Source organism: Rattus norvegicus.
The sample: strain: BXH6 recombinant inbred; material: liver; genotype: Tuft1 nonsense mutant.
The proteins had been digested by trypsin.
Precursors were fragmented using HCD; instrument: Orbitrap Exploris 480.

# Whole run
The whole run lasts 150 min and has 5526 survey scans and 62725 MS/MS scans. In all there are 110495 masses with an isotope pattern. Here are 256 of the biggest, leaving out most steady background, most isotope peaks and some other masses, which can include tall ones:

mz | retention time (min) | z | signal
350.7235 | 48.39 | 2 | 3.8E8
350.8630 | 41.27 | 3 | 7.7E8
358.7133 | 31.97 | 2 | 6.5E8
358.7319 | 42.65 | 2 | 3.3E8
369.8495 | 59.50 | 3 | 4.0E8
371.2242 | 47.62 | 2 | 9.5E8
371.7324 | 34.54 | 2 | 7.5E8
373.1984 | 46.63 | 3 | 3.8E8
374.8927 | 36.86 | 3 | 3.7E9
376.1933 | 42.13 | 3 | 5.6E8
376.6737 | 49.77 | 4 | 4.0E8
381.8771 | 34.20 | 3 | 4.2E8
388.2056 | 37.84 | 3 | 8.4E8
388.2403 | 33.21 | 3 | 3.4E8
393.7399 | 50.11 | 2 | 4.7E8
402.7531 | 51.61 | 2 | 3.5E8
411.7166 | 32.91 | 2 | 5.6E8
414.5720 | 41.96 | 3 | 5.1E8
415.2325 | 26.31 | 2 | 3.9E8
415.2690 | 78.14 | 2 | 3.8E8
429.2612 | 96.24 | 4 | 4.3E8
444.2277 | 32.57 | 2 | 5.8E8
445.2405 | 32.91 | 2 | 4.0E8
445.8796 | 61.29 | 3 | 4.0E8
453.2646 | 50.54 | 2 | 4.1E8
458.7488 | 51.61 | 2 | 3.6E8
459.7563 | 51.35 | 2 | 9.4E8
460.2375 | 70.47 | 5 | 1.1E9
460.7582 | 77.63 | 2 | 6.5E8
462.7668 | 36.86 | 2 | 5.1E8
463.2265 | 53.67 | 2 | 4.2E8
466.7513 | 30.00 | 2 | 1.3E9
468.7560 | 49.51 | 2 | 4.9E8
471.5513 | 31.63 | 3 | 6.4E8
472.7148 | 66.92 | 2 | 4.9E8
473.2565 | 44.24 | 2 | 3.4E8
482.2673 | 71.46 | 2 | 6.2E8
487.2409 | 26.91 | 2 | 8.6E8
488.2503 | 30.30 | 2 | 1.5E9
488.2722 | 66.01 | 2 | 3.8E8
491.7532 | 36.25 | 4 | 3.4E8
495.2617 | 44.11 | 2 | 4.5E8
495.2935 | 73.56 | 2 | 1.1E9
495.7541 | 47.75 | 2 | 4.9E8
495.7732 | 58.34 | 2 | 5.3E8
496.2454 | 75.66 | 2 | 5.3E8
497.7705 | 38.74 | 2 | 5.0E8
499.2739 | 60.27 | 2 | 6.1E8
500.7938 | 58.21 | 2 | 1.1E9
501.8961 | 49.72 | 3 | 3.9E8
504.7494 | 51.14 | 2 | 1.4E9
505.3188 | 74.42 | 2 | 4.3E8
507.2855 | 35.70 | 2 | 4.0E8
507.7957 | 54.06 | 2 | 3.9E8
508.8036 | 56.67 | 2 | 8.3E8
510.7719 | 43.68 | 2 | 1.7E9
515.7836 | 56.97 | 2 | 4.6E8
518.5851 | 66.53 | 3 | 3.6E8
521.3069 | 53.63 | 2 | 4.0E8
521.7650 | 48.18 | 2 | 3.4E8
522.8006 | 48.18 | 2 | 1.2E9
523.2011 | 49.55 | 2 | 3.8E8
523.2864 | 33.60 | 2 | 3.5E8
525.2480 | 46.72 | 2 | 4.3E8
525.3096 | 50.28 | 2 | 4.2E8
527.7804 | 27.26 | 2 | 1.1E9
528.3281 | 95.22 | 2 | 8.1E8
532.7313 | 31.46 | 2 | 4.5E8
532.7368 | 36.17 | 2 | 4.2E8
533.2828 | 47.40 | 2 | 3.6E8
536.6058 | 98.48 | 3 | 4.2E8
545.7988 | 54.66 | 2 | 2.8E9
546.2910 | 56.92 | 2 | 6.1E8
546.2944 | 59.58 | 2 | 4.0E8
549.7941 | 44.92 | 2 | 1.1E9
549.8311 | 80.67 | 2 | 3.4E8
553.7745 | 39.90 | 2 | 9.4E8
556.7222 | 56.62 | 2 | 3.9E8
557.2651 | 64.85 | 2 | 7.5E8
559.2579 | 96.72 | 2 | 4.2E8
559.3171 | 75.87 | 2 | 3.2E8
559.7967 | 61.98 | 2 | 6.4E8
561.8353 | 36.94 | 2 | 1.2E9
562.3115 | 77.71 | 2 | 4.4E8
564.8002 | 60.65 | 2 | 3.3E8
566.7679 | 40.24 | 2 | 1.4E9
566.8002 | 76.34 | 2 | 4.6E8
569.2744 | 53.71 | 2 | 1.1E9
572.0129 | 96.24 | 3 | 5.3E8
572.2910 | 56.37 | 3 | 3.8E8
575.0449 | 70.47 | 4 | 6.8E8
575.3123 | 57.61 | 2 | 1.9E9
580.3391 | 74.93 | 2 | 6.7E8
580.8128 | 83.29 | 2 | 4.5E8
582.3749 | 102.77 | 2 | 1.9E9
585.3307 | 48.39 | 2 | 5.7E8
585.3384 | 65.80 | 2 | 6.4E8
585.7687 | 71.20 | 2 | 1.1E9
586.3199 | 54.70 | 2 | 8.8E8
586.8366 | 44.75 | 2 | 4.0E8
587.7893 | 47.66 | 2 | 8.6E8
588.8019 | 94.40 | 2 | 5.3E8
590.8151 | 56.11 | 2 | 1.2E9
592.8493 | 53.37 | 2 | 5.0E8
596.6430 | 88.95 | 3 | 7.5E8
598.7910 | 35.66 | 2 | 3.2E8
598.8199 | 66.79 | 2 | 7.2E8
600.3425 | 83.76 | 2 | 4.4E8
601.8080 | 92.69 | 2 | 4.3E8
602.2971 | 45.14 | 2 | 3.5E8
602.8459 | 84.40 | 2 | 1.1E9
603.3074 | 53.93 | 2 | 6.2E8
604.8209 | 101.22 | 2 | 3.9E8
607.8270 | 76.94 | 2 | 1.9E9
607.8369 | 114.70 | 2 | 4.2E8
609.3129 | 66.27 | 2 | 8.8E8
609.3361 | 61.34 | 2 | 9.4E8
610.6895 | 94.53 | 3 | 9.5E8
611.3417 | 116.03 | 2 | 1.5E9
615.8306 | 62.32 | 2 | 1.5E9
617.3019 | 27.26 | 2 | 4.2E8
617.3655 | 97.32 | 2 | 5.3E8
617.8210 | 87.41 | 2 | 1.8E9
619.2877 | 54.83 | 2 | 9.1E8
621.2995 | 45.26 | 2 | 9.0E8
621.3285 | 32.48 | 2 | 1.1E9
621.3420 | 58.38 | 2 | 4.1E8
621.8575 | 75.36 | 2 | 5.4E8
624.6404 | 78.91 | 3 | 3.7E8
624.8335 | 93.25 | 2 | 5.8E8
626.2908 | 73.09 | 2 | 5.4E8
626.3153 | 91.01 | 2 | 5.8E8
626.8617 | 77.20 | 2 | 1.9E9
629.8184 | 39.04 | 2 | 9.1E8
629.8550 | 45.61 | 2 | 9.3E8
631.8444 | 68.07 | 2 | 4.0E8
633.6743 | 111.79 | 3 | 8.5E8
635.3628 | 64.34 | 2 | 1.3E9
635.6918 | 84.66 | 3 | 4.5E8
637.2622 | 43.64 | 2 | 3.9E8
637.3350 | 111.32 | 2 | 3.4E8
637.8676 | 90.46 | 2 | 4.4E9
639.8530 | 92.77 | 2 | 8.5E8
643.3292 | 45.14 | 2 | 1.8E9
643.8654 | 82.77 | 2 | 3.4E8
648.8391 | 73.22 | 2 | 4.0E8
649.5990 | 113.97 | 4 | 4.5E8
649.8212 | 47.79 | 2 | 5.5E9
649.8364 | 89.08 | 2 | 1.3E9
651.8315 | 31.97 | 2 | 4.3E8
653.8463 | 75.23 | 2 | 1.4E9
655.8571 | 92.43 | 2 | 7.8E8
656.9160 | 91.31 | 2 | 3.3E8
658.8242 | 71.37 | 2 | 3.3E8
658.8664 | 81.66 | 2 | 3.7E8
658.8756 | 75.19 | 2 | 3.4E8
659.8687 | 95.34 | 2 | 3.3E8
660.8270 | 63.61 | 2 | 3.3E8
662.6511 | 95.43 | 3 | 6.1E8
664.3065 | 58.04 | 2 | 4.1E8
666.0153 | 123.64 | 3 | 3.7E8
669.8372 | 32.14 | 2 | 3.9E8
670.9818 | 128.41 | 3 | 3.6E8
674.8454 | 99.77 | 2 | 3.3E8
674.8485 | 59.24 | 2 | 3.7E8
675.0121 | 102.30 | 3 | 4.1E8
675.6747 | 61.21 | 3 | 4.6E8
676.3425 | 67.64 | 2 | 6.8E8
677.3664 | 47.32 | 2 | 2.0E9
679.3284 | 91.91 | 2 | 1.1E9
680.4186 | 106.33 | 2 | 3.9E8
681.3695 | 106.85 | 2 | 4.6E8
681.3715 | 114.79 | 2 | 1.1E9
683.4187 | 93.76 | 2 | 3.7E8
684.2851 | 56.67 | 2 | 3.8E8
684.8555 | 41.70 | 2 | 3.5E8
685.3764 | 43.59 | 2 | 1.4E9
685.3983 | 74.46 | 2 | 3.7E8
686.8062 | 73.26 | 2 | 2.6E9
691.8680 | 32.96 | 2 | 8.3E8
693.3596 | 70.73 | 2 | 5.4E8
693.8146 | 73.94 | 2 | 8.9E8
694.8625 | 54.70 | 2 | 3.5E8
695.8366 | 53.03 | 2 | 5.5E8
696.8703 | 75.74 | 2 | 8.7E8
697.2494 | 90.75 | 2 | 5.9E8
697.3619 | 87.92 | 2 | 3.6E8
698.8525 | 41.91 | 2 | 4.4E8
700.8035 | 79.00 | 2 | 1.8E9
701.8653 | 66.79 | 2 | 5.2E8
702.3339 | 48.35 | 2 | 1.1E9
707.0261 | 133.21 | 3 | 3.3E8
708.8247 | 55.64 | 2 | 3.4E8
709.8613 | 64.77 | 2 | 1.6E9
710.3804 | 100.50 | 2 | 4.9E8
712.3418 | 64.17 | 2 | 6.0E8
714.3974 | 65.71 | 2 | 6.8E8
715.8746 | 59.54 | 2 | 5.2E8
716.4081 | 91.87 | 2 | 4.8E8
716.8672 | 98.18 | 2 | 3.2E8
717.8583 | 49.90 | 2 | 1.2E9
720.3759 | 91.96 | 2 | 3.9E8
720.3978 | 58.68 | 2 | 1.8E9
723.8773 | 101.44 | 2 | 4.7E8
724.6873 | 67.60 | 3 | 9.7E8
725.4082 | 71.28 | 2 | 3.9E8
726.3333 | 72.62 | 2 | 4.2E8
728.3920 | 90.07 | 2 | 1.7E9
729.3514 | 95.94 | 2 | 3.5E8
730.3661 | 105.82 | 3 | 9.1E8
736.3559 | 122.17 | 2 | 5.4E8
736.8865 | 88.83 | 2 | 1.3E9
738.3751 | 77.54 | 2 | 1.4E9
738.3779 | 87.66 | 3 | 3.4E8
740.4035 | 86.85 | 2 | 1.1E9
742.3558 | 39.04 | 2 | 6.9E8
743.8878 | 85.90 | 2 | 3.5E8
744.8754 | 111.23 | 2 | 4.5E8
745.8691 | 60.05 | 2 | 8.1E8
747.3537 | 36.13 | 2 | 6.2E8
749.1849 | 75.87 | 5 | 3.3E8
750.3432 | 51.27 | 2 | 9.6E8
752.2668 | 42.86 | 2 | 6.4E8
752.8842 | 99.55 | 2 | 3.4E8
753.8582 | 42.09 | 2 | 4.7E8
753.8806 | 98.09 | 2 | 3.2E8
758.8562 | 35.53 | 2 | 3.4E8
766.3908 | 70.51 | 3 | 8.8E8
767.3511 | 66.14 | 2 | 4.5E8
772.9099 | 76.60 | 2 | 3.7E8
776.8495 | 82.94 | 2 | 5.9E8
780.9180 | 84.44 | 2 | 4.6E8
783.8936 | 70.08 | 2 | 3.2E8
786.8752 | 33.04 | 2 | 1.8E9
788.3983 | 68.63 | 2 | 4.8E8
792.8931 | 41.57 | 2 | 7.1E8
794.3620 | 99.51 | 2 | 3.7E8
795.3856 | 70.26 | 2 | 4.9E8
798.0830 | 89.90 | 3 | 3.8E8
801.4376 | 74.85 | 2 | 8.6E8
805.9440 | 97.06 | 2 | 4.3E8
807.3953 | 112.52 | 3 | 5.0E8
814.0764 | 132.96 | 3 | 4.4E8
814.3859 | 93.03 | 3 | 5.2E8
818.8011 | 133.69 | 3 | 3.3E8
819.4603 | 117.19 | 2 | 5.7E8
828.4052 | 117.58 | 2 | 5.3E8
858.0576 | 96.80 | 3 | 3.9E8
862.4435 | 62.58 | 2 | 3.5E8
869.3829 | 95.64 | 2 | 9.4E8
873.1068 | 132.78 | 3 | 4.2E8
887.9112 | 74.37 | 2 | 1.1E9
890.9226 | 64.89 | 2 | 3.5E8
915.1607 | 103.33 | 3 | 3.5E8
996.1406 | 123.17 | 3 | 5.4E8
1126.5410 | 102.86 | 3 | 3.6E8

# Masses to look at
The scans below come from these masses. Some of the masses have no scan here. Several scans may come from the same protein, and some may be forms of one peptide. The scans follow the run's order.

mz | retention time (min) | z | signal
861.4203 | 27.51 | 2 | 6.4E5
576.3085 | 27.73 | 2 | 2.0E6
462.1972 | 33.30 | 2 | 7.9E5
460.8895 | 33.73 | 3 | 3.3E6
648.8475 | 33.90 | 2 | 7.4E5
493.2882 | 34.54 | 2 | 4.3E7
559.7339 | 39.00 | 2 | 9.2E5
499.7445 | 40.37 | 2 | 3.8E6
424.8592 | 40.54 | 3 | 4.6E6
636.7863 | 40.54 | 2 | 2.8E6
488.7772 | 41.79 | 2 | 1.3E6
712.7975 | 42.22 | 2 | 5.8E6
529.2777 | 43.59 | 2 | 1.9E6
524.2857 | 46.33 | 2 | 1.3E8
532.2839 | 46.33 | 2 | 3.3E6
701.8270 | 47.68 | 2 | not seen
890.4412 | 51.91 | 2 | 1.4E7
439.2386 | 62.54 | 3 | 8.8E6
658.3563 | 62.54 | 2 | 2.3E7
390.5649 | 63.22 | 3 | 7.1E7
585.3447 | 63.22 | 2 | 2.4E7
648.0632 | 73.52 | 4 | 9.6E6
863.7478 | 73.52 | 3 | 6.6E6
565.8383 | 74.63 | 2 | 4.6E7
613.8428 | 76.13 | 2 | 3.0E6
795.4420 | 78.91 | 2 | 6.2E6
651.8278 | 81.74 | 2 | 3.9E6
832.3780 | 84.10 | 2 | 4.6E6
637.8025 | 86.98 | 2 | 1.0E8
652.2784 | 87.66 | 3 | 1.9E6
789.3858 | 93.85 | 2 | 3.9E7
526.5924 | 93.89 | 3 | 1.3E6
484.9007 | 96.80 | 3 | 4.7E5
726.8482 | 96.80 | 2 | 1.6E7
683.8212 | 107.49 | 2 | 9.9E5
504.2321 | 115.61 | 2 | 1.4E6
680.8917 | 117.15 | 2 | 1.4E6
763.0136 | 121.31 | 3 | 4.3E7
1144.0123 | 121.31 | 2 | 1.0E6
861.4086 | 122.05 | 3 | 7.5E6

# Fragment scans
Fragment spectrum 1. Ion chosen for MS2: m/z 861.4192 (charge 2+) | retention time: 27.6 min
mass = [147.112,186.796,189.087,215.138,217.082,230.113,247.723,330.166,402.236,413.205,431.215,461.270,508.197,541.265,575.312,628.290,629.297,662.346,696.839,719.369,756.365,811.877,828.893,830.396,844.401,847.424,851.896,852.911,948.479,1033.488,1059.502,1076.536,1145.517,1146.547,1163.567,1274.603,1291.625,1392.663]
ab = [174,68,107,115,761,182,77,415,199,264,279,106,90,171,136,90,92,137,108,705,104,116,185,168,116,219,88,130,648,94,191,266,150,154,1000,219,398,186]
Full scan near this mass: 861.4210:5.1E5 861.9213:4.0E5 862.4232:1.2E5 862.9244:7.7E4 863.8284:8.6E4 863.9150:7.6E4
Top candidate: SELTQSQTQGSNSNLK
Assignment confidence: 0.99
Ions assigned: 147.11 y1; 189.09 a2; 215.14 int. LT; 217.08 b2; 230.11 int. TQ; 330.17 b3; 413.21 b4-H2O; 431.22 b4; 461.27 y4; 541.27 b5-H2O; 575.31 y5; 628.29 b6-H2O; 662.35 y6; 696.84 y13²⁺; 719.37 y7; 830.40 y8-NH3; 847.42 y8; 852.91 parent-NH3²⁺; 948.48 y9; 1059.50 y10-NH3; 1076.54 y10; 1146.55 y11-NH3; 1163.57 y11; 1274.60 y12-NH3; 1291.63 y12; 1392.66 y13

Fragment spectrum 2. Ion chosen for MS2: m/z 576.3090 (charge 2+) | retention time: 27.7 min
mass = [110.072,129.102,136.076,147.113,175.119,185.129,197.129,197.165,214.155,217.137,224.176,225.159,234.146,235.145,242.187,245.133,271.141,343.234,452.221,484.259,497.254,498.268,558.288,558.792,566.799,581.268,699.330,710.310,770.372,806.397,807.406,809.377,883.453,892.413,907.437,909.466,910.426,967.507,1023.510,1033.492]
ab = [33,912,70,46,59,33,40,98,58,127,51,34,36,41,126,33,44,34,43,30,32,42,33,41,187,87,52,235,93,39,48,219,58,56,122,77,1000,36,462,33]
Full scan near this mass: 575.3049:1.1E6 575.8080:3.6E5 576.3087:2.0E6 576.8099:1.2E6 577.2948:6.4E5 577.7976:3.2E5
Top candidate: KLTVEENYR
Assignment confidence: 0.99
Ions assigned: 136.08 Y immonium; 175.12 y1; 224.18 b2-H2O; 225.16 b2-NH3; 242.19 b2; 343.23 b3; 452.22 y3; 581.27 y4; 710.31 y5; 809.38 y6; 892.41 y7-H2O; 910.43 y7; 1023.51 y8

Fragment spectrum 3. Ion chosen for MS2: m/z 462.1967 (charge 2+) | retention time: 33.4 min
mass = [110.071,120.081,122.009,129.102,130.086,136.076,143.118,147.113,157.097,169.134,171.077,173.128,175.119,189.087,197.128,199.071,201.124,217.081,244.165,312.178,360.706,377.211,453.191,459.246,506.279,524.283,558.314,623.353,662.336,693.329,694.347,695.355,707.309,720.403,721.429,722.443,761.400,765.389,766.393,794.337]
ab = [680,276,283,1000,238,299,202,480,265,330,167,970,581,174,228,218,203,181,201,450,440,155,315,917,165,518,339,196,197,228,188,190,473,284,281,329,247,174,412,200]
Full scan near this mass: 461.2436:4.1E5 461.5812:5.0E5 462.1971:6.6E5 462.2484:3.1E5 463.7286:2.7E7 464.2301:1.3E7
Top candidate: ESC[+45.9877]VFHR
Assignment confidence: 0.99
Ions assigned: 110.07 H immonium; 120.08 F immonium; 175.12 y1; 189.09 a2; 199.07 b2-H2O; 217.08 b2; 312.18 y2; 453.19 parent-H2O²⁺; 459.25 y3; 558.31 y4; 707.31 y5; 794.34 y6

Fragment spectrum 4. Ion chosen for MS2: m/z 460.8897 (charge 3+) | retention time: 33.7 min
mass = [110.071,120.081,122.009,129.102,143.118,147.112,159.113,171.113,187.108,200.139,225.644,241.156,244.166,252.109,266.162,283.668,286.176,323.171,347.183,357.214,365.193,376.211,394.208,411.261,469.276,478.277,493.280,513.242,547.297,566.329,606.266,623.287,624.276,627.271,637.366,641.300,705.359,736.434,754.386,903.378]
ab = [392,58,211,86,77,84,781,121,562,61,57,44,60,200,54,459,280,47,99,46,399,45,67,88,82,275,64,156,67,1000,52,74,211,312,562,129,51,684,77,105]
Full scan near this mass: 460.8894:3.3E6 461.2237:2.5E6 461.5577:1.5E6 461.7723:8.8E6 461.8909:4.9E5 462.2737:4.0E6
Top candidate: HNIIC[+45.9877]LQNDHK
Assignment confidence: 0.99
Ions assigned: 110.07 H immonium; 129.10 y1-H2O; 147.11 y1; 252.11 b2; 266.16 y2-H2O; 347.18 b3-H2O; 365.19 b3; 478.28 b4; 513.24 y4; 623.29 y5-H2O; 624.28 y5-NH3; 627.27 b5; 641.30 y5; 754.39 y6; 903.38 y7

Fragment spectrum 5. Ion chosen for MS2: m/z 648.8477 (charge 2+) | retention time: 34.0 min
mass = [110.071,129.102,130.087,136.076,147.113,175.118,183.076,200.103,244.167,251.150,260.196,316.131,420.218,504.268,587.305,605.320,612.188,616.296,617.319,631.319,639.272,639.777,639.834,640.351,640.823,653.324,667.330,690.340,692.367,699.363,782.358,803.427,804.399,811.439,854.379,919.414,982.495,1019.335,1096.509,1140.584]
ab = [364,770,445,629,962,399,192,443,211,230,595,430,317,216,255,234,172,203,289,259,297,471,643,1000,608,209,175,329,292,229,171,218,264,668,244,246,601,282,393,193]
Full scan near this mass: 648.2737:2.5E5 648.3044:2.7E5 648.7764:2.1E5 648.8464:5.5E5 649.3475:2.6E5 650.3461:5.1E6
Top candidate: RPHVDEFLQR
Assignment confidence: 0.70
Close rivals: HLRSESQRQR 0.05
Ions assigned for the leading candidate: 110.07 H immonium; 175.12 y1; 587.31 b5-H2O; 605.32 b5; 639.83 parent-H2O²⁺; 692.37 y5; 1140.58 y9

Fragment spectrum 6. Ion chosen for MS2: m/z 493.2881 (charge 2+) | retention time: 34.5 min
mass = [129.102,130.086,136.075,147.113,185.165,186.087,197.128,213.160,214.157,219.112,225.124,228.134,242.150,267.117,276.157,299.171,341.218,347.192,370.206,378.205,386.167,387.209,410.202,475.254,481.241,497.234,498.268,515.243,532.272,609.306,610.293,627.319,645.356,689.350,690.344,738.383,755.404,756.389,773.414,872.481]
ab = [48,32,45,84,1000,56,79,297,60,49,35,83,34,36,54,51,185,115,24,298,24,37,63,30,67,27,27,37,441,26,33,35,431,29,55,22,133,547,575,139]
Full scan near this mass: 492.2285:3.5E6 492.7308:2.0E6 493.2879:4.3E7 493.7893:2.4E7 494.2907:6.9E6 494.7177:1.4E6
Top candidate: LVQLGQAEK
Assignment confidence: 0.99
Ions assigned: 129.10 y1-H2O; 130.09 y1-NH3; 147.11 y1; 185.17 a2; 186.09 int. GQ; 213.16 b2; 214.16 int. QL-CO; 228.13 int. VQ; 242.15 int. QL; 276.16 y2; 299.17 int. QLG; 341.22 b3; 347.19 y3; 370.21 int. LGQA; 378.21 y7-H2O²⁺; 386.17 int. GQAE; 387.21 y7²⁺; 475.25 y4; 515.24 y5-NH3; 532.27 y5; 645.36 y6; 755.40 y7-H2O; 756.39 y7-NH3; 773.41 y7; 872.48 y8

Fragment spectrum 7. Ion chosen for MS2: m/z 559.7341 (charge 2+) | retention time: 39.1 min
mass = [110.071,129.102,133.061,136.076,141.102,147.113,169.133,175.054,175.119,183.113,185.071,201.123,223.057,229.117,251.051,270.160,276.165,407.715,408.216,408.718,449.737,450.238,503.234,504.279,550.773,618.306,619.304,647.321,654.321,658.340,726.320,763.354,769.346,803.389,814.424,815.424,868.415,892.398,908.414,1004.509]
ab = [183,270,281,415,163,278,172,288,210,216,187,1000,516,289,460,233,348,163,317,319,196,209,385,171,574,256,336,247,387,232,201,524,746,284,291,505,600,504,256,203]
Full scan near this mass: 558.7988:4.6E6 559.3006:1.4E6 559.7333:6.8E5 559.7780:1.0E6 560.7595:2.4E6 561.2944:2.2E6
Top candidate: TC[+45.9877]VDTYTNR
Assignment confidence: 0.99
Ions assigned: 136.08 Y immonium; 175.12 y1; 223.06 a2; 251.05 b2; 654.32 y5; 769.35 y6; 868.42 y7

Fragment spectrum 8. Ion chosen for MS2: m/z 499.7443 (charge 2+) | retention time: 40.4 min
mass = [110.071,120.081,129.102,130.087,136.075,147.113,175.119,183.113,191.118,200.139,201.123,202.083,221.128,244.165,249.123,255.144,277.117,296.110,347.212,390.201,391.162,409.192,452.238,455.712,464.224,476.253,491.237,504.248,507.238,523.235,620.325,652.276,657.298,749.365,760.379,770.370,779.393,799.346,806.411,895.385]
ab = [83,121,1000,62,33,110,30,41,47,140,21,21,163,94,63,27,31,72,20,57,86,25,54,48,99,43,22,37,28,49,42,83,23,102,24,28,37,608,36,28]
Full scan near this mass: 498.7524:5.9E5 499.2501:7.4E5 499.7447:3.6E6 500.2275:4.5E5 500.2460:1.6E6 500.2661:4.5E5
Top candidate: AKFENLC[+45.9877]K
Assignment confidence: 0.99
Ions assigned: 120.08 F immonium; 129.10 y1-H2O; 130.09 y1-NH3; 147.11 y1; 183.11 b2-NH3; 200.14 b2; 249.12 int. FE-CO; 277.12 int. FE; 296.11 y2; 347.21 b3; 391.16 int. FEN; 409.19 y3; 455.71 y7-NH3²⁺; 464.22 y7²⁺; 476.25 b4; 491.24 parent-NH3²⁺; 504.25 int. FENL; 523.24 y4; 652.28 y5; 799.35 y6

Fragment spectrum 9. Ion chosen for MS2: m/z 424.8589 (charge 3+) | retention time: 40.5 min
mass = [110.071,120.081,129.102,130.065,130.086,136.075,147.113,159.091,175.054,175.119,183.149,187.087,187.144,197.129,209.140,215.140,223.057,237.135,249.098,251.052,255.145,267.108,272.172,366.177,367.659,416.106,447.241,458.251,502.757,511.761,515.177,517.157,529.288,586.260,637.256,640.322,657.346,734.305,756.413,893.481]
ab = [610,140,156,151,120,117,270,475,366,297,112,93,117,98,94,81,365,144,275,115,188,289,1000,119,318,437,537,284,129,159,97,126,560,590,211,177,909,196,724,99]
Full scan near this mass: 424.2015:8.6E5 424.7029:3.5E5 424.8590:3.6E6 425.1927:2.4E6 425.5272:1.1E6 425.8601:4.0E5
Top candidate: TC[+45.9877]EHVQAWPR
Assignment confidence: 0.99
Ions assigned: 110.07 H immonium; 159.09 W immonium; 175.12 y1; 209.14 int. HV-CO; 223.06 a2; 237.14 int. HV; 249.10 int. EH-H2O; 251.05 b2; 255.15 y2-NH3; 267.11 int. EH; 272.17 y2; 366.18 int. EHV; 416.11 int. C[+45.9877]EH; 447.24 y7²⁺; 458.25 y3; 502.76 y8-H2O²⁺; 511.76 y8²⁺; 515.18 int. C[+45.9877]EHV; 517.16 b4; 529.29 y4; 586.26 y9²⁺; 640.32 y5-NH3; 657.35 y5; 756.41 y6; 893.48 y7

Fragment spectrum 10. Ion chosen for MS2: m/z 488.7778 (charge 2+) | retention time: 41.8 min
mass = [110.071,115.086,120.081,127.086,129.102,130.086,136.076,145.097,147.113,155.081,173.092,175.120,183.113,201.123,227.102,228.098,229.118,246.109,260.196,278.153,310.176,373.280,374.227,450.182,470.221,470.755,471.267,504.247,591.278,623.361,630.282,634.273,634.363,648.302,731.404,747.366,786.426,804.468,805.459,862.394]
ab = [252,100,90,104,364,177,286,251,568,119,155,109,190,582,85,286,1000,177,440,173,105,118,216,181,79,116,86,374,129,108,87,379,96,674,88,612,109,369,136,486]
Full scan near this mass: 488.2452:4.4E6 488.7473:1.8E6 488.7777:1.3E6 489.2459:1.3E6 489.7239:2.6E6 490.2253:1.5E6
Top candidate: ATGPLQVYK
Assignment confidence: 0.98
Ions assigned: 129.10 y1-H2O; 130.09 y1-NH3; 136.08 Y immonium; 145.10 a2; 147.11 y1; 155.08 b2-H2O; 173.09 b2; 310.18 y2; 374.23 y6²⁺; 804.47 y7
Likely also present: LDVGSPEMK [z=2] - 229.12 b2; 278.15 y2; 504.25 y4; 591.28 y5; 648.30 y6; 862.39 y8

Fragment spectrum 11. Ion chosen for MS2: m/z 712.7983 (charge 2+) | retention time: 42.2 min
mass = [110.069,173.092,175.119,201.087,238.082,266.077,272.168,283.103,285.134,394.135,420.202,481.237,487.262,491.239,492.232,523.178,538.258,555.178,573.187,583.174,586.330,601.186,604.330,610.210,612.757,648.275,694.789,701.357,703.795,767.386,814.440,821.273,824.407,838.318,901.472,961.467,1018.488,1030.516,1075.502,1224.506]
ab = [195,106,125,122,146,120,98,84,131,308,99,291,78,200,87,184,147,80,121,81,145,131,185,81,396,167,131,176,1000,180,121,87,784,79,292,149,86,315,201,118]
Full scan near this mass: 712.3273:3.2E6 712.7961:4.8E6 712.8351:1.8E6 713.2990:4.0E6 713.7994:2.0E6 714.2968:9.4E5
Top candidate: EAC[+45.9877]GGHGYLAMNR
Assignment confidence: 0.99
Ions assigned: 110.07 H immonium; 173.09 a2; 175.12 y1; 201.09 b2; 420.20 y3; 481.24 y8²⁺; 491.24 y4; 538.26 y10²⁺; 573.19 a6; 583.17 b6-H2O; 601.19 b6; 612.76 y11²⁺; 648.28 y12²⁺; 703.80 parent-H2O²⁺; 767.39 y6; 821.27 b8; 824.41 y7; 961.47 y8; 1018.49 y9; 1075.50 y10; 1224.51 y11

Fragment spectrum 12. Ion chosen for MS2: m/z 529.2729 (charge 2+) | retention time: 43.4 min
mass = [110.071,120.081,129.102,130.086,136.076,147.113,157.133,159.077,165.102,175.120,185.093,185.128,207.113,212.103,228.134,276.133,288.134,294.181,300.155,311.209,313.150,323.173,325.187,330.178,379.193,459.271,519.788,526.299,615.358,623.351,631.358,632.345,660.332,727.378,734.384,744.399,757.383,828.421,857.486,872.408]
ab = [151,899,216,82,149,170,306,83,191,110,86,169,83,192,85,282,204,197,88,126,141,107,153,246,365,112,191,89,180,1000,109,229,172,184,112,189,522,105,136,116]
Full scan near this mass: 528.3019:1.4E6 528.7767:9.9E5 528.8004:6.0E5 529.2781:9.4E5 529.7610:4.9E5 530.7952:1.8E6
Top candidate: AGTTFQSFAK
Assignment confidence: 0.90
Close rivals: ALDPGGELER at M+1 0.05
Ions assigned for the leading candidate: 120.08 F immonium; 129.10 y1-H2O; 130.09 y1-NH3; 147.11 y1; 212.10 b3-H2O; 313.15 b4-H2O; 727.38 y6; 828.42 y7

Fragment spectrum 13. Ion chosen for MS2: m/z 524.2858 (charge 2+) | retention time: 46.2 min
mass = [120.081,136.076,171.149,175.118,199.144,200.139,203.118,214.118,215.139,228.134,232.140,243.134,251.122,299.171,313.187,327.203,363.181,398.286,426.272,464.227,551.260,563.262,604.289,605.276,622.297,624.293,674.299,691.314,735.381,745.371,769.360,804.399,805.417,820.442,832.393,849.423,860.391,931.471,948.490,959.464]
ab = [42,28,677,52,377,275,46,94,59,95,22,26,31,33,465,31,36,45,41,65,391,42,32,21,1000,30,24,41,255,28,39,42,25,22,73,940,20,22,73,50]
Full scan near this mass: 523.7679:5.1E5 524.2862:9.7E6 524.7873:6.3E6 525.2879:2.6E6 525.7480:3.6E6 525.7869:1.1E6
Top candidate: VVNIASTMGR
Assignment confidence: 0.99
Ions assigned: 171.15 a2; 175.12 y1; 199.14 b2; 200.14 int. NI-CO; 214.12 int. VN; 228.13 int. NI; 232.14 y2; 299.17 int. NIA; 313.19 b3; 327.20 int. VNI; 363.18 y3; 426.27 b4; 464.23 y4; 551.26 y5; 604.29 y6-H2O; 605.28 y6-NH3; 622.30 y6; 735.38 y7; 832.39 y8-NH3; 849.42 y8; 931.47 y9-NH3; 948.49 y9

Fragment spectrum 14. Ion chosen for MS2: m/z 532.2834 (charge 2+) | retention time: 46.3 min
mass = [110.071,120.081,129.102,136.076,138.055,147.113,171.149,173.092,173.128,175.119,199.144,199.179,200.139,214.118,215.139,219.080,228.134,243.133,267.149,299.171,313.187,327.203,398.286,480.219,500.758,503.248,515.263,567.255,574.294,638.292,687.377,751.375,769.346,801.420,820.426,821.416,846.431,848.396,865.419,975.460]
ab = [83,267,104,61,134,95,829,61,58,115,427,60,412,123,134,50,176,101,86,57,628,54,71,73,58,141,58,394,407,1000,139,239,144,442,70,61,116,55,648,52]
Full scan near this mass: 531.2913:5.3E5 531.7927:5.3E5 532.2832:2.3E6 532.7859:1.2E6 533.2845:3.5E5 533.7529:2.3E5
Against scan 13, the neutral mass is about 16.00 Da heavier. Recurring here: scan 13's b2, b3 and y1. Shifted by that mass: scan 13's y4 to 480.22, y5 to 567.26, y6 to 638.29, y7 to 751.38, y8 to 865.42.
Top candidate: VVNIASTM[+15.9949]GR
Assignment confidence: 0.99
Ions assigned: 171.15 a2; 175.12 y1; 199.14 b2; 200.14 int. NI-CO; 214.12 int. VN; 228.13 int. NI; 299.17 int. NIA; 313.19 b3; 327.20 int. VNI; 480.22 y4; 567.26 y5; 574.29 y6-CH4SO; 638.29 y6; 687.38 y7-CH4SO; 751.38 y7; 801.42 y8-CH4SO; 848.40 y8-NH3; 865.42 y8

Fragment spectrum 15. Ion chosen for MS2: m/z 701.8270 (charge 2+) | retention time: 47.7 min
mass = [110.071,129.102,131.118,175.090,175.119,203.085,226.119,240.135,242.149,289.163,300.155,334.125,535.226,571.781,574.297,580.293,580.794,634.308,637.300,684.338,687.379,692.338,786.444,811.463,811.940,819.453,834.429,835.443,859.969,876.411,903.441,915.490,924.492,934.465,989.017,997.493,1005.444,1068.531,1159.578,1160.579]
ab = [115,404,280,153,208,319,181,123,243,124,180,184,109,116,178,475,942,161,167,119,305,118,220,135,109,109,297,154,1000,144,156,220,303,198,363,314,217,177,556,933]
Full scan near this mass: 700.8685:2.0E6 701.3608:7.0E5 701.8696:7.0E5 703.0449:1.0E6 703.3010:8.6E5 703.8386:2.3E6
Top candidate: GDADEEVIQDGVR
Assignment confidence: 0.99
Ions assigned: 175.12 y1; 571.78 y10-NH3²⁺; 574.30 y5; 580.29 y10²⁺; 687.38 y6; 786.44 y7; 915.49 y8; 1159.58 y10

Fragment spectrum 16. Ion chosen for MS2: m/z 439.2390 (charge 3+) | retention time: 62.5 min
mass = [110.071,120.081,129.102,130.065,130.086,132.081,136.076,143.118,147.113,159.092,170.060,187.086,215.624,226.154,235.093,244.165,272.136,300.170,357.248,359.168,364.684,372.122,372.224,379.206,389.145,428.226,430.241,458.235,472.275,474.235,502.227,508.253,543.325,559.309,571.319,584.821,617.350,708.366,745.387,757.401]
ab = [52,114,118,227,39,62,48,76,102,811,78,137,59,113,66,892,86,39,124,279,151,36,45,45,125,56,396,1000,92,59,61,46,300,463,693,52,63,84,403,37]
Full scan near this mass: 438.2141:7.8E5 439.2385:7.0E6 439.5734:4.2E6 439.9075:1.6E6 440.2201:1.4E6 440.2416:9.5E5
Top candidate: RDSVLWSDIPK
Assignment confidence: 0.99
Ions assigned: 129.10 y1-H2O; 130.09 y1-NH3; 147.11 y1; 159.09 W immonium; 226.15 y2-H2O; 244.17 y2; 272.14 b2; 300.17 int. LW; 357.25 y3; 359.17 b3; 364.68 y6-NH3²⁺; 379.21 b6²⁺; 389.15 int. WSD; 430.24 a4; 458.24 b4; 472.28 y4; 502.23 int. LWSD; 543.33 a5; 559.31 y5; 571.32 b5; 745.39 y6; 757.40 b6

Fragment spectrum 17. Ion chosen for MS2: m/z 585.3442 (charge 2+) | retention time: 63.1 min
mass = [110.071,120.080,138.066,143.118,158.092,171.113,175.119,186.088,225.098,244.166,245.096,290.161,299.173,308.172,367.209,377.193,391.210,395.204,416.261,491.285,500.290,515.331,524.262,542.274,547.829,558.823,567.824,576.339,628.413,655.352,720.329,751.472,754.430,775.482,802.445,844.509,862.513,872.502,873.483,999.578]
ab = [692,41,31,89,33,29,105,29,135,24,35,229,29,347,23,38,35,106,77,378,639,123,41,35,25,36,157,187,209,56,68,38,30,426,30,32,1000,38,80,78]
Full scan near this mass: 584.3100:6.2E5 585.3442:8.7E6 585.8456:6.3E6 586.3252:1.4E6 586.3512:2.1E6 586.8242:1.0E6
Top candidate: GLHSFLVQIR
Assignment confidence: 0.99
Ions assigned: 110.07 H immonium; 120.08 F immonium; 143.12 a2; 158.09 y1-NH3; 171.11 b2; 175.12 y1; 225.10 int. HS; 290.16 b3-H2O; 308.17 b3; 367.21 a4; 377.19 b4-H2O; 395.20 b4; 416.26 y3; 491.29 y8-H2O²⁺; 500.29 y8²⁺; 515.33 y4; 524.26 b5-H2O; 542.27 b5; 547.83 y9-H2O²⁺; 576.34 parent-H2O²⁺; 628.41 y5; 655.35 b6; 754.43 b7; 775.48 y6; 844.51 y7-H2O; 862.51 y7; 999.58 y8

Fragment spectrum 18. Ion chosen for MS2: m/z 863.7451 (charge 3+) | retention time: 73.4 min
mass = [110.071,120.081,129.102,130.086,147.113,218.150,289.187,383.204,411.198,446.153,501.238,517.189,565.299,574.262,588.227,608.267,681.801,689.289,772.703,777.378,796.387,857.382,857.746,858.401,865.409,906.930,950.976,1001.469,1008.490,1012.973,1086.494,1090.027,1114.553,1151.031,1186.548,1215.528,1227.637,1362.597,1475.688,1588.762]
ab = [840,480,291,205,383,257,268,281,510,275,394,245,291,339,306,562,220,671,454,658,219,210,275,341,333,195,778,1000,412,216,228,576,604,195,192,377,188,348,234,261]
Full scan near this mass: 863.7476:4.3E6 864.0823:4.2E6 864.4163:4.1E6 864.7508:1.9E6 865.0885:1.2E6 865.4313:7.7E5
Top candidate: TTAHYDPATQEFILHSPDFEAAK
Assignment confidence: 0.99
Ions assigned: 110.07 H immonium; 120.08 F immonium; 129.10 y1-H2O; 130.09 y1-NH3; 147.11 y1; 218.15 y2; 289.19 y3; 383.20 a4; 411.20 b4; 501.24 y9²⁺; 565.30 y5; 574.26 b5; 608.27 b11²⁺; 681.80 b12²⁺; 689.29 b6; 772.70 y20³⁺; 777.38 y7; 796.39 y21³⁺; 857.38 b8; 857.75 parent-H2O³⁺; 906.93 b16²⁺; 950.98 y17²⁺; 1001.47 y9; 1008.49 y18²⁺; 1012.97 b18²⁺; 1086.49 b10; 1090.03 y19²⁺; 1114.55 y10; 1151.03 b20²⁺; 1186.55 b21²⁺; 1215.53 b11; 1227.64 y11; 1362.60 b12; 1475.69 b13; 1588.76 b14

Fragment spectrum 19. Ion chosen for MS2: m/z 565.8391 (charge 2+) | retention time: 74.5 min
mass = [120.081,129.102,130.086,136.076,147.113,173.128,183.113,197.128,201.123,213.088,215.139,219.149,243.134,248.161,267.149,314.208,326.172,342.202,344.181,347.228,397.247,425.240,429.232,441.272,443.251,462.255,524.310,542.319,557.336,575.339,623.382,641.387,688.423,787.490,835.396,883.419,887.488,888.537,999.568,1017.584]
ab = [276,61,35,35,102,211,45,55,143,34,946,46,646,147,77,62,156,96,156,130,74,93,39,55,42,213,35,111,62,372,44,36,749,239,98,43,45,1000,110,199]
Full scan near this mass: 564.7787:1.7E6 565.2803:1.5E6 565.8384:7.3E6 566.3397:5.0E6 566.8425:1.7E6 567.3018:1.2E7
Top candidate: LETVILDVTK
Assignment confidence: 0.99
Ions assigned: 129.10 y1-H2O; 130.09 y1-NH3; 147.11 y1; 173.13 int. TV-CO; 183.11 int. TV-H2O; 201.12 int. TV; 215.14 a2; 243.13 b2; 248.16 y2; 314.21 int. TVI; 326.17 b3-H2O; 342.20 int. ILD; 344.18 b3; 347.23 y3; 425.24 b4-H2O; 429.23 int. LDVT; 441.27 int. VILD; 443.25 b4; 462.26 y4; 575.34 y5; 688.42 y6; 787.49 y7; 888.54 y8; 999.57 y9-H2O; 1017.58 y9

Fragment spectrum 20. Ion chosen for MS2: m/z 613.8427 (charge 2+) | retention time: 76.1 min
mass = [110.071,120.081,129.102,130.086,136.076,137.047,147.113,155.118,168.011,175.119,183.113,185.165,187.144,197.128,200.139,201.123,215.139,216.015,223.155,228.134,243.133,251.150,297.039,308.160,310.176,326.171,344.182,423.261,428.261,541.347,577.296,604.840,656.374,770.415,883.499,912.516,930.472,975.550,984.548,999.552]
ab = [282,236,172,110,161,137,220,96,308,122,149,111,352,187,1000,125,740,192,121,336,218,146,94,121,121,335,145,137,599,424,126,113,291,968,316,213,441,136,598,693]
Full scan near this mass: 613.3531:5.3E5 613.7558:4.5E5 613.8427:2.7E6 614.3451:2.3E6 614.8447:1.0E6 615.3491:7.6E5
Top candidate: NLSGGYLVLYK
Assignment confidence: 0.99
Ions assigned: 129.10 y1-H2O; 130.09 y1-NH3; 136.08 Y immonium; 147.11 y1; 200.14 a2; 228.13 b2; 310.18 y2; 423.26 y3; 604.84 parent-H2O²⁺; 912.52 y8; 999.55 y9

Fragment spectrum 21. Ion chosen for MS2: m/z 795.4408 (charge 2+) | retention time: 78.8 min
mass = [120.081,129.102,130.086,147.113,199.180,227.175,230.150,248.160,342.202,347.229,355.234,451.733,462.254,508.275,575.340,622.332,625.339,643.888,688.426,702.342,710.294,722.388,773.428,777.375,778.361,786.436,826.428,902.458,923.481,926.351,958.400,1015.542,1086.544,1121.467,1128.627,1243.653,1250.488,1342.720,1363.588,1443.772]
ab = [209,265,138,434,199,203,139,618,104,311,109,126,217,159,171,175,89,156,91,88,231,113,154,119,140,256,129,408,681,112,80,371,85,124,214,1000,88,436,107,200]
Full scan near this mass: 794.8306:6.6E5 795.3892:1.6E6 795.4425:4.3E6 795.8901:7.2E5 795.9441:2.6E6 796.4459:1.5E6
Against scan 19, this peptide measures about 459.20 Da heavier. The peaks in common include that scan's y1, y2, y3, y4, y5 and y6. Moved by the same mass: that scan's b2 to 702.34 (b6 here), b4 to 902.46 (b8 here).
Top candidate: TSDRLETVILDVTK
Assignment confidence: 0.99
Ions assigned: 129.10 y1-H2O; 130.09 y1-NH3; 147.11 y1; 199.18 int. IL-CO; 227.18 int. IL; 230.15 y2-H2O; 248.16 y2; 342.20 int. ILD; 347.23 y3; 451.73 b8²⁺; 462.25 y4; 508.28 b9²⁺; 575.34 y5; 622.33 b11²⁺; 643.89 y11²⁺; 688.43 y6; 702.34 b6; 722.39 b13²⁺; 786.44 parent-H2O²⁺; 902.46 b8; 1015.54 b9; 1128.63 b10; 1243.65 b11; 1342.72 b12; 1443.77 b13

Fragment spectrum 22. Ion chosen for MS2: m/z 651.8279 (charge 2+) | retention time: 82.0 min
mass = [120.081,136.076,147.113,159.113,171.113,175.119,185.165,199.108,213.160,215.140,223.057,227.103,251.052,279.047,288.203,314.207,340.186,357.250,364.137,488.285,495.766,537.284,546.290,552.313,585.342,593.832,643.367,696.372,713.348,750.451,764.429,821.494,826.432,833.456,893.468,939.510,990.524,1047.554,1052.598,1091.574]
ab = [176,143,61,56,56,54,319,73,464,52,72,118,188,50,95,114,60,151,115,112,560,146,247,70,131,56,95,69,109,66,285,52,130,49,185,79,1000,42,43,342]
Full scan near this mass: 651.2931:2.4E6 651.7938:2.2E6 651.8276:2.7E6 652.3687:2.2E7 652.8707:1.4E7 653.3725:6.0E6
Top candidate: TC[+45.9877]LLISYTTNK
Assignment confidence: 0.90
Ions assigned: 136.08 Y immonium; 147.11 y1; 223.06 a2; 251.05 b2; 364.14 b3; 713.35 y6; 826.43 y7; 939.51 y8; 1052.60 y9
Likely also present: VLTPELYAELR [z=2] - 175.12 y1; 213.16 b2; 288.20 y2; 314.21 b3; 488.29 y4; 764.43 y6; 893.47 y7; 990.52 y8; 1091.57 y9

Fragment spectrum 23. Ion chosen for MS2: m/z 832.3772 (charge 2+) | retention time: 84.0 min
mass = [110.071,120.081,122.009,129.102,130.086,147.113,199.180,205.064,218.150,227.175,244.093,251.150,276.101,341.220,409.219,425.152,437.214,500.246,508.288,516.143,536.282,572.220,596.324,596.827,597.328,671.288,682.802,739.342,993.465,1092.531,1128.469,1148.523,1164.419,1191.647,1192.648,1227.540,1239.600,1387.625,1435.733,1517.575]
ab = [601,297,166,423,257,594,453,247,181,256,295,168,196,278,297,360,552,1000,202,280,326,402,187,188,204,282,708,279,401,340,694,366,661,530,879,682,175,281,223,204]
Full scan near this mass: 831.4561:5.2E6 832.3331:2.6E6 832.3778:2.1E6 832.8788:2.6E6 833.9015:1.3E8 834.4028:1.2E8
Top candidate: GELHVDNIDVFC[+45.9877]EK
Assignment confidence: 0.99
Ions assigned: 110.07 H immonium; 120.08 F immonium; 129.10 y1-H2O; 130.09 y1-NH3; 147.11 y1; 251.15 int. LH; 409.22 a4; 425.15 y3; 437.21 b4; 508.29 a5; 536.28 b5; 572.22 y4; 671.29 y5; 682.80 y11²⁺; 739.34 y12²⁺; 993.47 b9; 1092.53 b10; 1128.47 y9; 1227.54 y10; 1239.60 b11

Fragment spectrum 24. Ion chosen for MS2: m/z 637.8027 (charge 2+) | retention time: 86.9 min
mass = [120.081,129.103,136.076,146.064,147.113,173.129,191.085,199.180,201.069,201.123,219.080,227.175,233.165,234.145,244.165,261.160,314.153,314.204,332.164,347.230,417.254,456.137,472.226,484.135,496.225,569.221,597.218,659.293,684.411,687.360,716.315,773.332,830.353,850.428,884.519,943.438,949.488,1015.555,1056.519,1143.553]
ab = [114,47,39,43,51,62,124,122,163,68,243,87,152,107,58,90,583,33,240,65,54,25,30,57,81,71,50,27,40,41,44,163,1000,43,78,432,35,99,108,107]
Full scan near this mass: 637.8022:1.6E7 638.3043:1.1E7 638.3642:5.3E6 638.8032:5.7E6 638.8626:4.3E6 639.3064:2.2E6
Top candidate: MSLLGGGYC[+45.9877]ISK
Assignment confidence: 0.99
Ions assigned: 129.10 y1-H2O; 136.08 Y immonium; 147.11 y1; 173.13 int. SL-CO; 191.09 a2; 199.18 int. LL-CO; 201.07 b2-H2O; 201.12 int. SL; 219.08 b2; 227.18 int. LL; 234.15 y2; 314.15 b3-H2O; 332.16 b3; 347.23 y3; 472.23 y9²⁺; 496.23 y4; 659.29 y5; 716.32 y6; 773.33 y7; 830.35 y8; 943.44 y9; 1056.52 y10; 1143.55 y11

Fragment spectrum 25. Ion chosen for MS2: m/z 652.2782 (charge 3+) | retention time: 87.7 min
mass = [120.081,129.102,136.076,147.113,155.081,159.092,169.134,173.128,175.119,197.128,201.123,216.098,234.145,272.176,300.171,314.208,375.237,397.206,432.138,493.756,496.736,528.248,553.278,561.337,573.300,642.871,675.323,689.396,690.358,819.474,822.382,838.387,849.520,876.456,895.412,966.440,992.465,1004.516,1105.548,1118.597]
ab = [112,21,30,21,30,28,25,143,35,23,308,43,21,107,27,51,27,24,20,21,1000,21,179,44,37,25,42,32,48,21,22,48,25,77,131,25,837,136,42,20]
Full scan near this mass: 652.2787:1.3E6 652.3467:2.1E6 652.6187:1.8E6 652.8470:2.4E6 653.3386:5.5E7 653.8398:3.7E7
Top candidate: NTEPVMDSDGSFFMYSK
Assignment confidence: 0.90
Ions assigned: 120.08 F immonium; 129.10 y1-H2O; 136.08 Y immonium; 147.11 y1; 216.10 b2; 234.15 y2; 397.21 y3; 528.25 y4; 675.32 y5; 822.38 y6; 966.44 y8

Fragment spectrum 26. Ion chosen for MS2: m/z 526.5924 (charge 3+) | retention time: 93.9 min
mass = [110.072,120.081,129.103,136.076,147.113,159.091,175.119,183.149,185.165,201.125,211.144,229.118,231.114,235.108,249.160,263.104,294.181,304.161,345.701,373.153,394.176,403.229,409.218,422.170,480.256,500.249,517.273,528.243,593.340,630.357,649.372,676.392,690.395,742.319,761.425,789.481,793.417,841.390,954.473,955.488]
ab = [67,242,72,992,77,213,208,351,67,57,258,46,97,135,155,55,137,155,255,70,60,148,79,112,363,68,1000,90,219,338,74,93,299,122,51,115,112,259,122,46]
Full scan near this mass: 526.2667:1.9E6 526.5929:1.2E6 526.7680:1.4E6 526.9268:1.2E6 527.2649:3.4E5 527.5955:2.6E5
Top candidate: ADWLDSEAPLAAYR
Assignment confidence: 0.99
Ions assigned: 136.08 Y immonium; 159.09 W immonium; 175.12 y1; 345.70 y6²⁺; 373.15 b3; 409.22 y3; 480.26 y4; 593.34 y5; 690.40 y6; 761.43 y7

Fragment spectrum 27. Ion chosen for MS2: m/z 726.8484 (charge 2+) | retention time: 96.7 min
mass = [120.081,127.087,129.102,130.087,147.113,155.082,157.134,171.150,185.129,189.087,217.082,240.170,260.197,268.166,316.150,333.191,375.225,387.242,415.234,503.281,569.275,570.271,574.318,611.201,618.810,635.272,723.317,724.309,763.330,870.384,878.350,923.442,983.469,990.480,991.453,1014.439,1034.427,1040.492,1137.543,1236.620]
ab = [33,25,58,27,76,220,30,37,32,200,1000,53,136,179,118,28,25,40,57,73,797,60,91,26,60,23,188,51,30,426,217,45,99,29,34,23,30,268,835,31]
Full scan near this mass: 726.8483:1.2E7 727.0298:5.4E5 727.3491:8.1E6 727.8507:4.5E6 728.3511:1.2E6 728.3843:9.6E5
Top candidate: SEVPGIFC[+45.9877]AGADLK
Assignment confidence: 0.99
Ions assigned: 120.08 F immonium; 127.09 int. PG-CO; 129.10 y1-H2O; 130.09 y1-NH3; 147.11 y1; 155.08 int. PG; 189.09 a2; 217.08 b2; 260.20 y2; 268.17 int. PGI; 316.15 b3; 375.23 y3; 415.23 int. PGIF; 503.28 y5; 569.28 y11²⁺; 574.32 y6; 618.81 y12²⁺; 635.27 int. PGIFC[+45.9877]A; 723.32 y7; 870.38 y8; 983.47 y9; 1040.49 y10; 1137.54 y11; 1236.62 y12

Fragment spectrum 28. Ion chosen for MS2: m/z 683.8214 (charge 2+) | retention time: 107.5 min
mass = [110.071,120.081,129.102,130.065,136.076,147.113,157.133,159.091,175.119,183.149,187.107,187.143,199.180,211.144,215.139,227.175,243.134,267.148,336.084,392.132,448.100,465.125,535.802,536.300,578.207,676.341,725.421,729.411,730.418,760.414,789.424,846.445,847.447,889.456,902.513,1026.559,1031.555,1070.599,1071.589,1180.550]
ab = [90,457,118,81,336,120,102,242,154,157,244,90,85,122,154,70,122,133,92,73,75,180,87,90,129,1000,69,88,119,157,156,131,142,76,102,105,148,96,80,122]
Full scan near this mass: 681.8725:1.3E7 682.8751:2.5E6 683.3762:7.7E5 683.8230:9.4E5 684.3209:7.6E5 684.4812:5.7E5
Top candidate: WC[+45.9877]ELIPGAEFR
Assignment confidence: 0.99
Ions assigned: 120.08 F immonium; 159.09 W immonium; 175.12 y1; 183.15 int. IP-CO; 199.18 int. LI-CO; 211.14 int. IP; 215.14 int. EL-CO; 227.18 int. LI; 243.13 int. EL; 336.08 b2; 392.13 int. C[+45.9877]EL; 465.13 b3; 578.21 b4; 676.34 y6; 789.42 y7; 902.51 y8; 1031.56 y9; 1180.55 y10

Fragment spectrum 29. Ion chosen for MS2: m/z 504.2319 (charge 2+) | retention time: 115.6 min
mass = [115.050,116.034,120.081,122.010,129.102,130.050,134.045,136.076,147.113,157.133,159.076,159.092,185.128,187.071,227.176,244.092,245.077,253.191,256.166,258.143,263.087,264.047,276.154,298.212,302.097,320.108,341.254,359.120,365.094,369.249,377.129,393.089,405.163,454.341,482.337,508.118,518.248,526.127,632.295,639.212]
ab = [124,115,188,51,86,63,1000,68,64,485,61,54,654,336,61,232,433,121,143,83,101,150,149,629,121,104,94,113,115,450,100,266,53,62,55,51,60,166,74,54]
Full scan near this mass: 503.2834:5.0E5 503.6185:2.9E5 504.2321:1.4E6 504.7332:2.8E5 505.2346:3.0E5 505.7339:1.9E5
Top candidate: ALLALC[+45.9877]GGED
Assignment confidence: 0.99
Ions assigned: 115.05 int. GG; 116.03 y1-H2O; 134.05 y1; 157.13 a2; 159.08 int. GE-CO; 185.13 b2; 187.07 int. GE; 227.18 int. LL; 244.09 int. GGE; 245.08 y2-H2O; 263.09 y2; 264.05 int. C[+45.9877]GG; 298.21 b3; 302.10 y3-H2O; 320.11 y3; 341.25 a4; 359.12 y4-H2O; 369.25 b4; 377.13 y4; 393.09 int. C[+45.9877]GGE; 454.34 a5; 482.34 b5; 508.12 y5-H2O; 526.13 y5; 639.21 y6

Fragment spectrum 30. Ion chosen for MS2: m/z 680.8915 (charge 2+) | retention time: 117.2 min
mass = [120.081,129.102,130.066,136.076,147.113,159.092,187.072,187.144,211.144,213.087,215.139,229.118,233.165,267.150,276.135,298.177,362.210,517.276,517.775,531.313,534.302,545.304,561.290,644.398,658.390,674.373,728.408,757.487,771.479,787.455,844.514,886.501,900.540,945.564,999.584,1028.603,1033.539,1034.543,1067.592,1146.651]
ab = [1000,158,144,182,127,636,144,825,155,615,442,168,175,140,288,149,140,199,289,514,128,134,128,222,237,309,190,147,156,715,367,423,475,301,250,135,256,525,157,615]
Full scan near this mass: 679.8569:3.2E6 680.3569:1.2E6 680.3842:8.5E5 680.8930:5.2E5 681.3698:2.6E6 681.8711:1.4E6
Top candidate: TIFLDLIELQR
Assignment confidence: 0.90
Ions assigned: 120.08 F immonium; 187.14 a2; 215.14 b2; 362.21 b3; 545.30 y4; 658.39 y5; 771.48 y6; 886.50 y7; 999.58 y8; 1146.65 y9

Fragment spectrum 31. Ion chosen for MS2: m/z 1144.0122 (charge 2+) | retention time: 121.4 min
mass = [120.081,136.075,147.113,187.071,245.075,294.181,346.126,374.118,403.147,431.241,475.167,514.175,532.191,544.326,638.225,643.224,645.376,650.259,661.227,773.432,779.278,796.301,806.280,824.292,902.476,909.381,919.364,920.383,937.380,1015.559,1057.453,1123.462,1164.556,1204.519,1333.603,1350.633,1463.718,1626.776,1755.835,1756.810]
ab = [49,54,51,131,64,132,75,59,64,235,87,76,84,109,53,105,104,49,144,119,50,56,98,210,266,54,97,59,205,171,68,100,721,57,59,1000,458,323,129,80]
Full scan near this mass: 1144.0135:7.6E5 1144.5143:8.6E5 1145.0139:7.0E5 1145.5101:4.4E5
Top candidate: GETDEEYLWC[+45.9877]IEQTLHFK
Assignment confidence: 0.99
Ions assigned: 120.08 F immonium; 136.08 Y immonium; 147.11 y1; 187.07 b2; 245.08 int. DE; 294.18 y2; 346.13 int. ETD; 374.12 int. DEE; 403.15 b4; 431.24 y3; 475.17 int. ETDE; 514.18 b5-H2O; 532.19 b5; 544.33 y4; 643.22 b6-H2O; 645.38 y5; 661.23 b6; 773.43 y6; 796.30 a7; 806.28 b7-H2O; 824.29 b7; 902.48 y7; 909.38 a8; 919.36 b8-H2O; 937.38 b8; 1015.56 y8; 1123.46 b9; 1164.56 y9; 1333.60 y10-NH3; 1350.63 y10; 1463.72 y11; 1626.78 y12; 1755.84 y13

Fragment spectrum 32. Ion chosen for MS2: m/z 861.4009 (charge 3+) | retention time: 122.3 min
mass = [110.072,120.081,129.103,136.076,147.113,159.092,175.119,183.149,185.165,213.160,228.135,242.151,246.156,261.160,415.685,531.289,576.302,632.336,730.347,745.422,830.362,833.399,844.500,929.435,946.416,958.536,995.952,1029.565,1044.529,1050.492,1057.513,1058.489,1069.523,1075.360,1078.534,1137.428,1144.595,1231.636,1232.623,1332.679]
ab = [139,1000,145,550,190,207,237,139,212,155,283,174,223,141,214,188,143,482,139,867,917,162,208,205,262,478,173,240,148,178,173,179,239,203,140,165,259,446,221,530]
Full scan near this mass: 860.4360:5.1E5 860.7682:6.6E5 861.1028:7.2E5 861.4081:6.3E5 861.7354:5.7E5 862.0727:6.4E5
Top candidate: LNEDMAC[+45.9877]SVAGITSDANVLTNELR
Assignment confidence: 0.99
Ions assigned: 175.12 y1; 228.14 b2; 242.15 int. AGI; 531.29 y4; 632.34 y5; 745.42 y6; 844.50 y7; 958.54 y8; 1029.57 y9; 1137.43 b11; 1144.60 y10; 1231.64 y11; 1332.68 y12

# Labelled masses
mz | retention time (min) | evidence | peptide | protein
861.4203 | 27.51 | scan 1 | SELTQSQTQGSNSNLK | Trip11
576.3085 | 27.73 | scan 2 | KLTVEENYR | Mia2
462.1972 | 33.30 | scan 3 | ESC[+45.9877]VFHR | Ctdspl
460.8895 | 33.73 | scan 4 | HNIIC[+45.9877]LQNDHK | Psmd9
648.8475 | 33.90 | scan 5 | RPHVDEFLQR (uncertain) | Ctdspl, if the peptide is right
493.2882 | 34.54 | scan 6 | LVQLGQAEK | Coq9
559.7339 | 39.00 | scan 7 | TC[+45.9877]VDTYTNR | Birc6
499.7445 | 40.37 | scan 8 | AKFENLC[+45.9877]K | Hsp90ab1
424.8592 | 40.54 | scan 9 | TC[+45.9877]EHVQAWPR | Cyp1a2
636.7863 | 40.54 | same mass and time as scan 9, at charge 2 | TC[+45.9877]EHVQAWPR | Cyp1a2
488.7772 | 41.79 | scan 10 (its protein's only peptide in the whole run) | ATGPLQVYK | Pex7 (rests on one peptide)
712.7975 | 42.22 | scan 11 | EAC[+45.9877]GGHGYLAMNR | a variant or close relative of Acox3
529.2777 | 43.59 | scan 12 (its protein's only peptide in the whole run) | AGTTFQSFAK | Dnase2 (rests on one peptide)
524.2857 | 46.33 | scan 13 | VVNIASTMGR | Rdh7
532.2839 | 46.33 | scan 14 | VVNIASTM[+15.9949]GR | Rdh7
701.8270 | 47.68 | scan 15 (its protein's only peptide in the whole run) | GDADEEVIQDGVR | Isca1 (rests on one peptide)
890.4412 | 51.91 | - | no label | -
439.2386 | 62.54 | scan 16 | RDSVLWSDIPK | Acox3
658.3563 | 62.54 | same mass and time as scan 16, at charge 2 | RDSVLWSDIPK | Acox3
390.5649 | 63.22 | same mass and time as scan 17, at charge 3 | GLHSFLVQIR | Acox3
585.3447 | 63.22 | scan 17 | GLHSFLVQIR | Acox3
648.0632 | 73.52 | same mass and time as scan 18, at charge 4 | TTAHYDPATQEFILHSPDFEAAK | Acox3
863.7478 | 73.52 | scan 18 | TTAHYDPATQEFILHSPDFEAAK | Acox3
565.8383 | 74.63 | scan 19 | LETVILDVTK | Rdh7 (or a close relative)
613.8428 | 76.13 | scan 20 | NLSGGYLVLYK | Birc6
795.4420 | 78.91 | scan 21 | TSDRLETVILDVTK | Rdh7 (or a close relative)
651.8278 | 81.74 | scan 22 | TC[+45.9877]LLISYTTNK | Cdc42
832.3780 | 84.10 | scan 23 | GELHVDNIDVFC[+45.9877]EK | Amdhd1
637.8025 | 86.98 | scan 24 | MSLLGGGYC[+45.9877]ISK | Rdh7
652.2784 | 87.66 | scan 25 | NTEPVMDSDGSFFMYSK | Igh-1a
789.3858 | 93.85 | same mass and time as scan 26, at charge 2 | ADWLDSEAPLAAYR | Acox3
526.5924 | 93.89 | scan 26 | ADWLDSEAPLAAYR | Acox3
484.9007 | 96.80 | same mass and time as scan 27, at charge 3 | SEVPGIFC[+45.9877]AGADLK | Auh
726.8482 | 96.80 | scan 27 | SEVPGIFC[+45.9877]AGADLK | Auh
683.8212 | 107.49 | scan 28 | WC[+45.9877]ELIPGAEFR | Cdc123
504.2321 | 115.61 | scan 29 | ALLALC[+45.9877]GGED | Anxa6
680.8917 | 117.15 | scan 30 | TIFLDLIELQR | Acox3
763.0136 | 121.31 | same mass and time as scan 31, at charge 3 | GETDEEYLWC[+45.9877]IEQTLHFK | Ahcy
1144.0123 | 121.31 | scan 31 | GETDEEYLWC[+45.9877]IEQTLHFK | Ahcy
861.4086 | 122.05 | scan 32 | LNEDMAC[+45.9877]SVAGITSDANVLTNELR | Psma4

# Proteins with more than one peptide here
- Scans 7 and 20: 2 peptides of Dual E2 ubiquitin-conjugating enzyme/E3 ubiquitin-protein ligase BIRC6 (Birc6, A0A0G2JZ53). These scans cover residues 879-889 and 4534-4542 of its 4949 residues.
- Scans 11, 16, 17, 18, 26 and 30: 6 peptides of Peroxisomal acyl-coenzyme A oxidase 3 (Acox3, Q63448) or of its close relatives.
- Scans 13, 14, 19, 21 and 24: 4 peptides of Retinol dehydrogenase 7 (Rdh7, P55006). These scans cover residues 73-86 and 159-180 of its 317 residues. 2 of the peptides could also come from a close relative.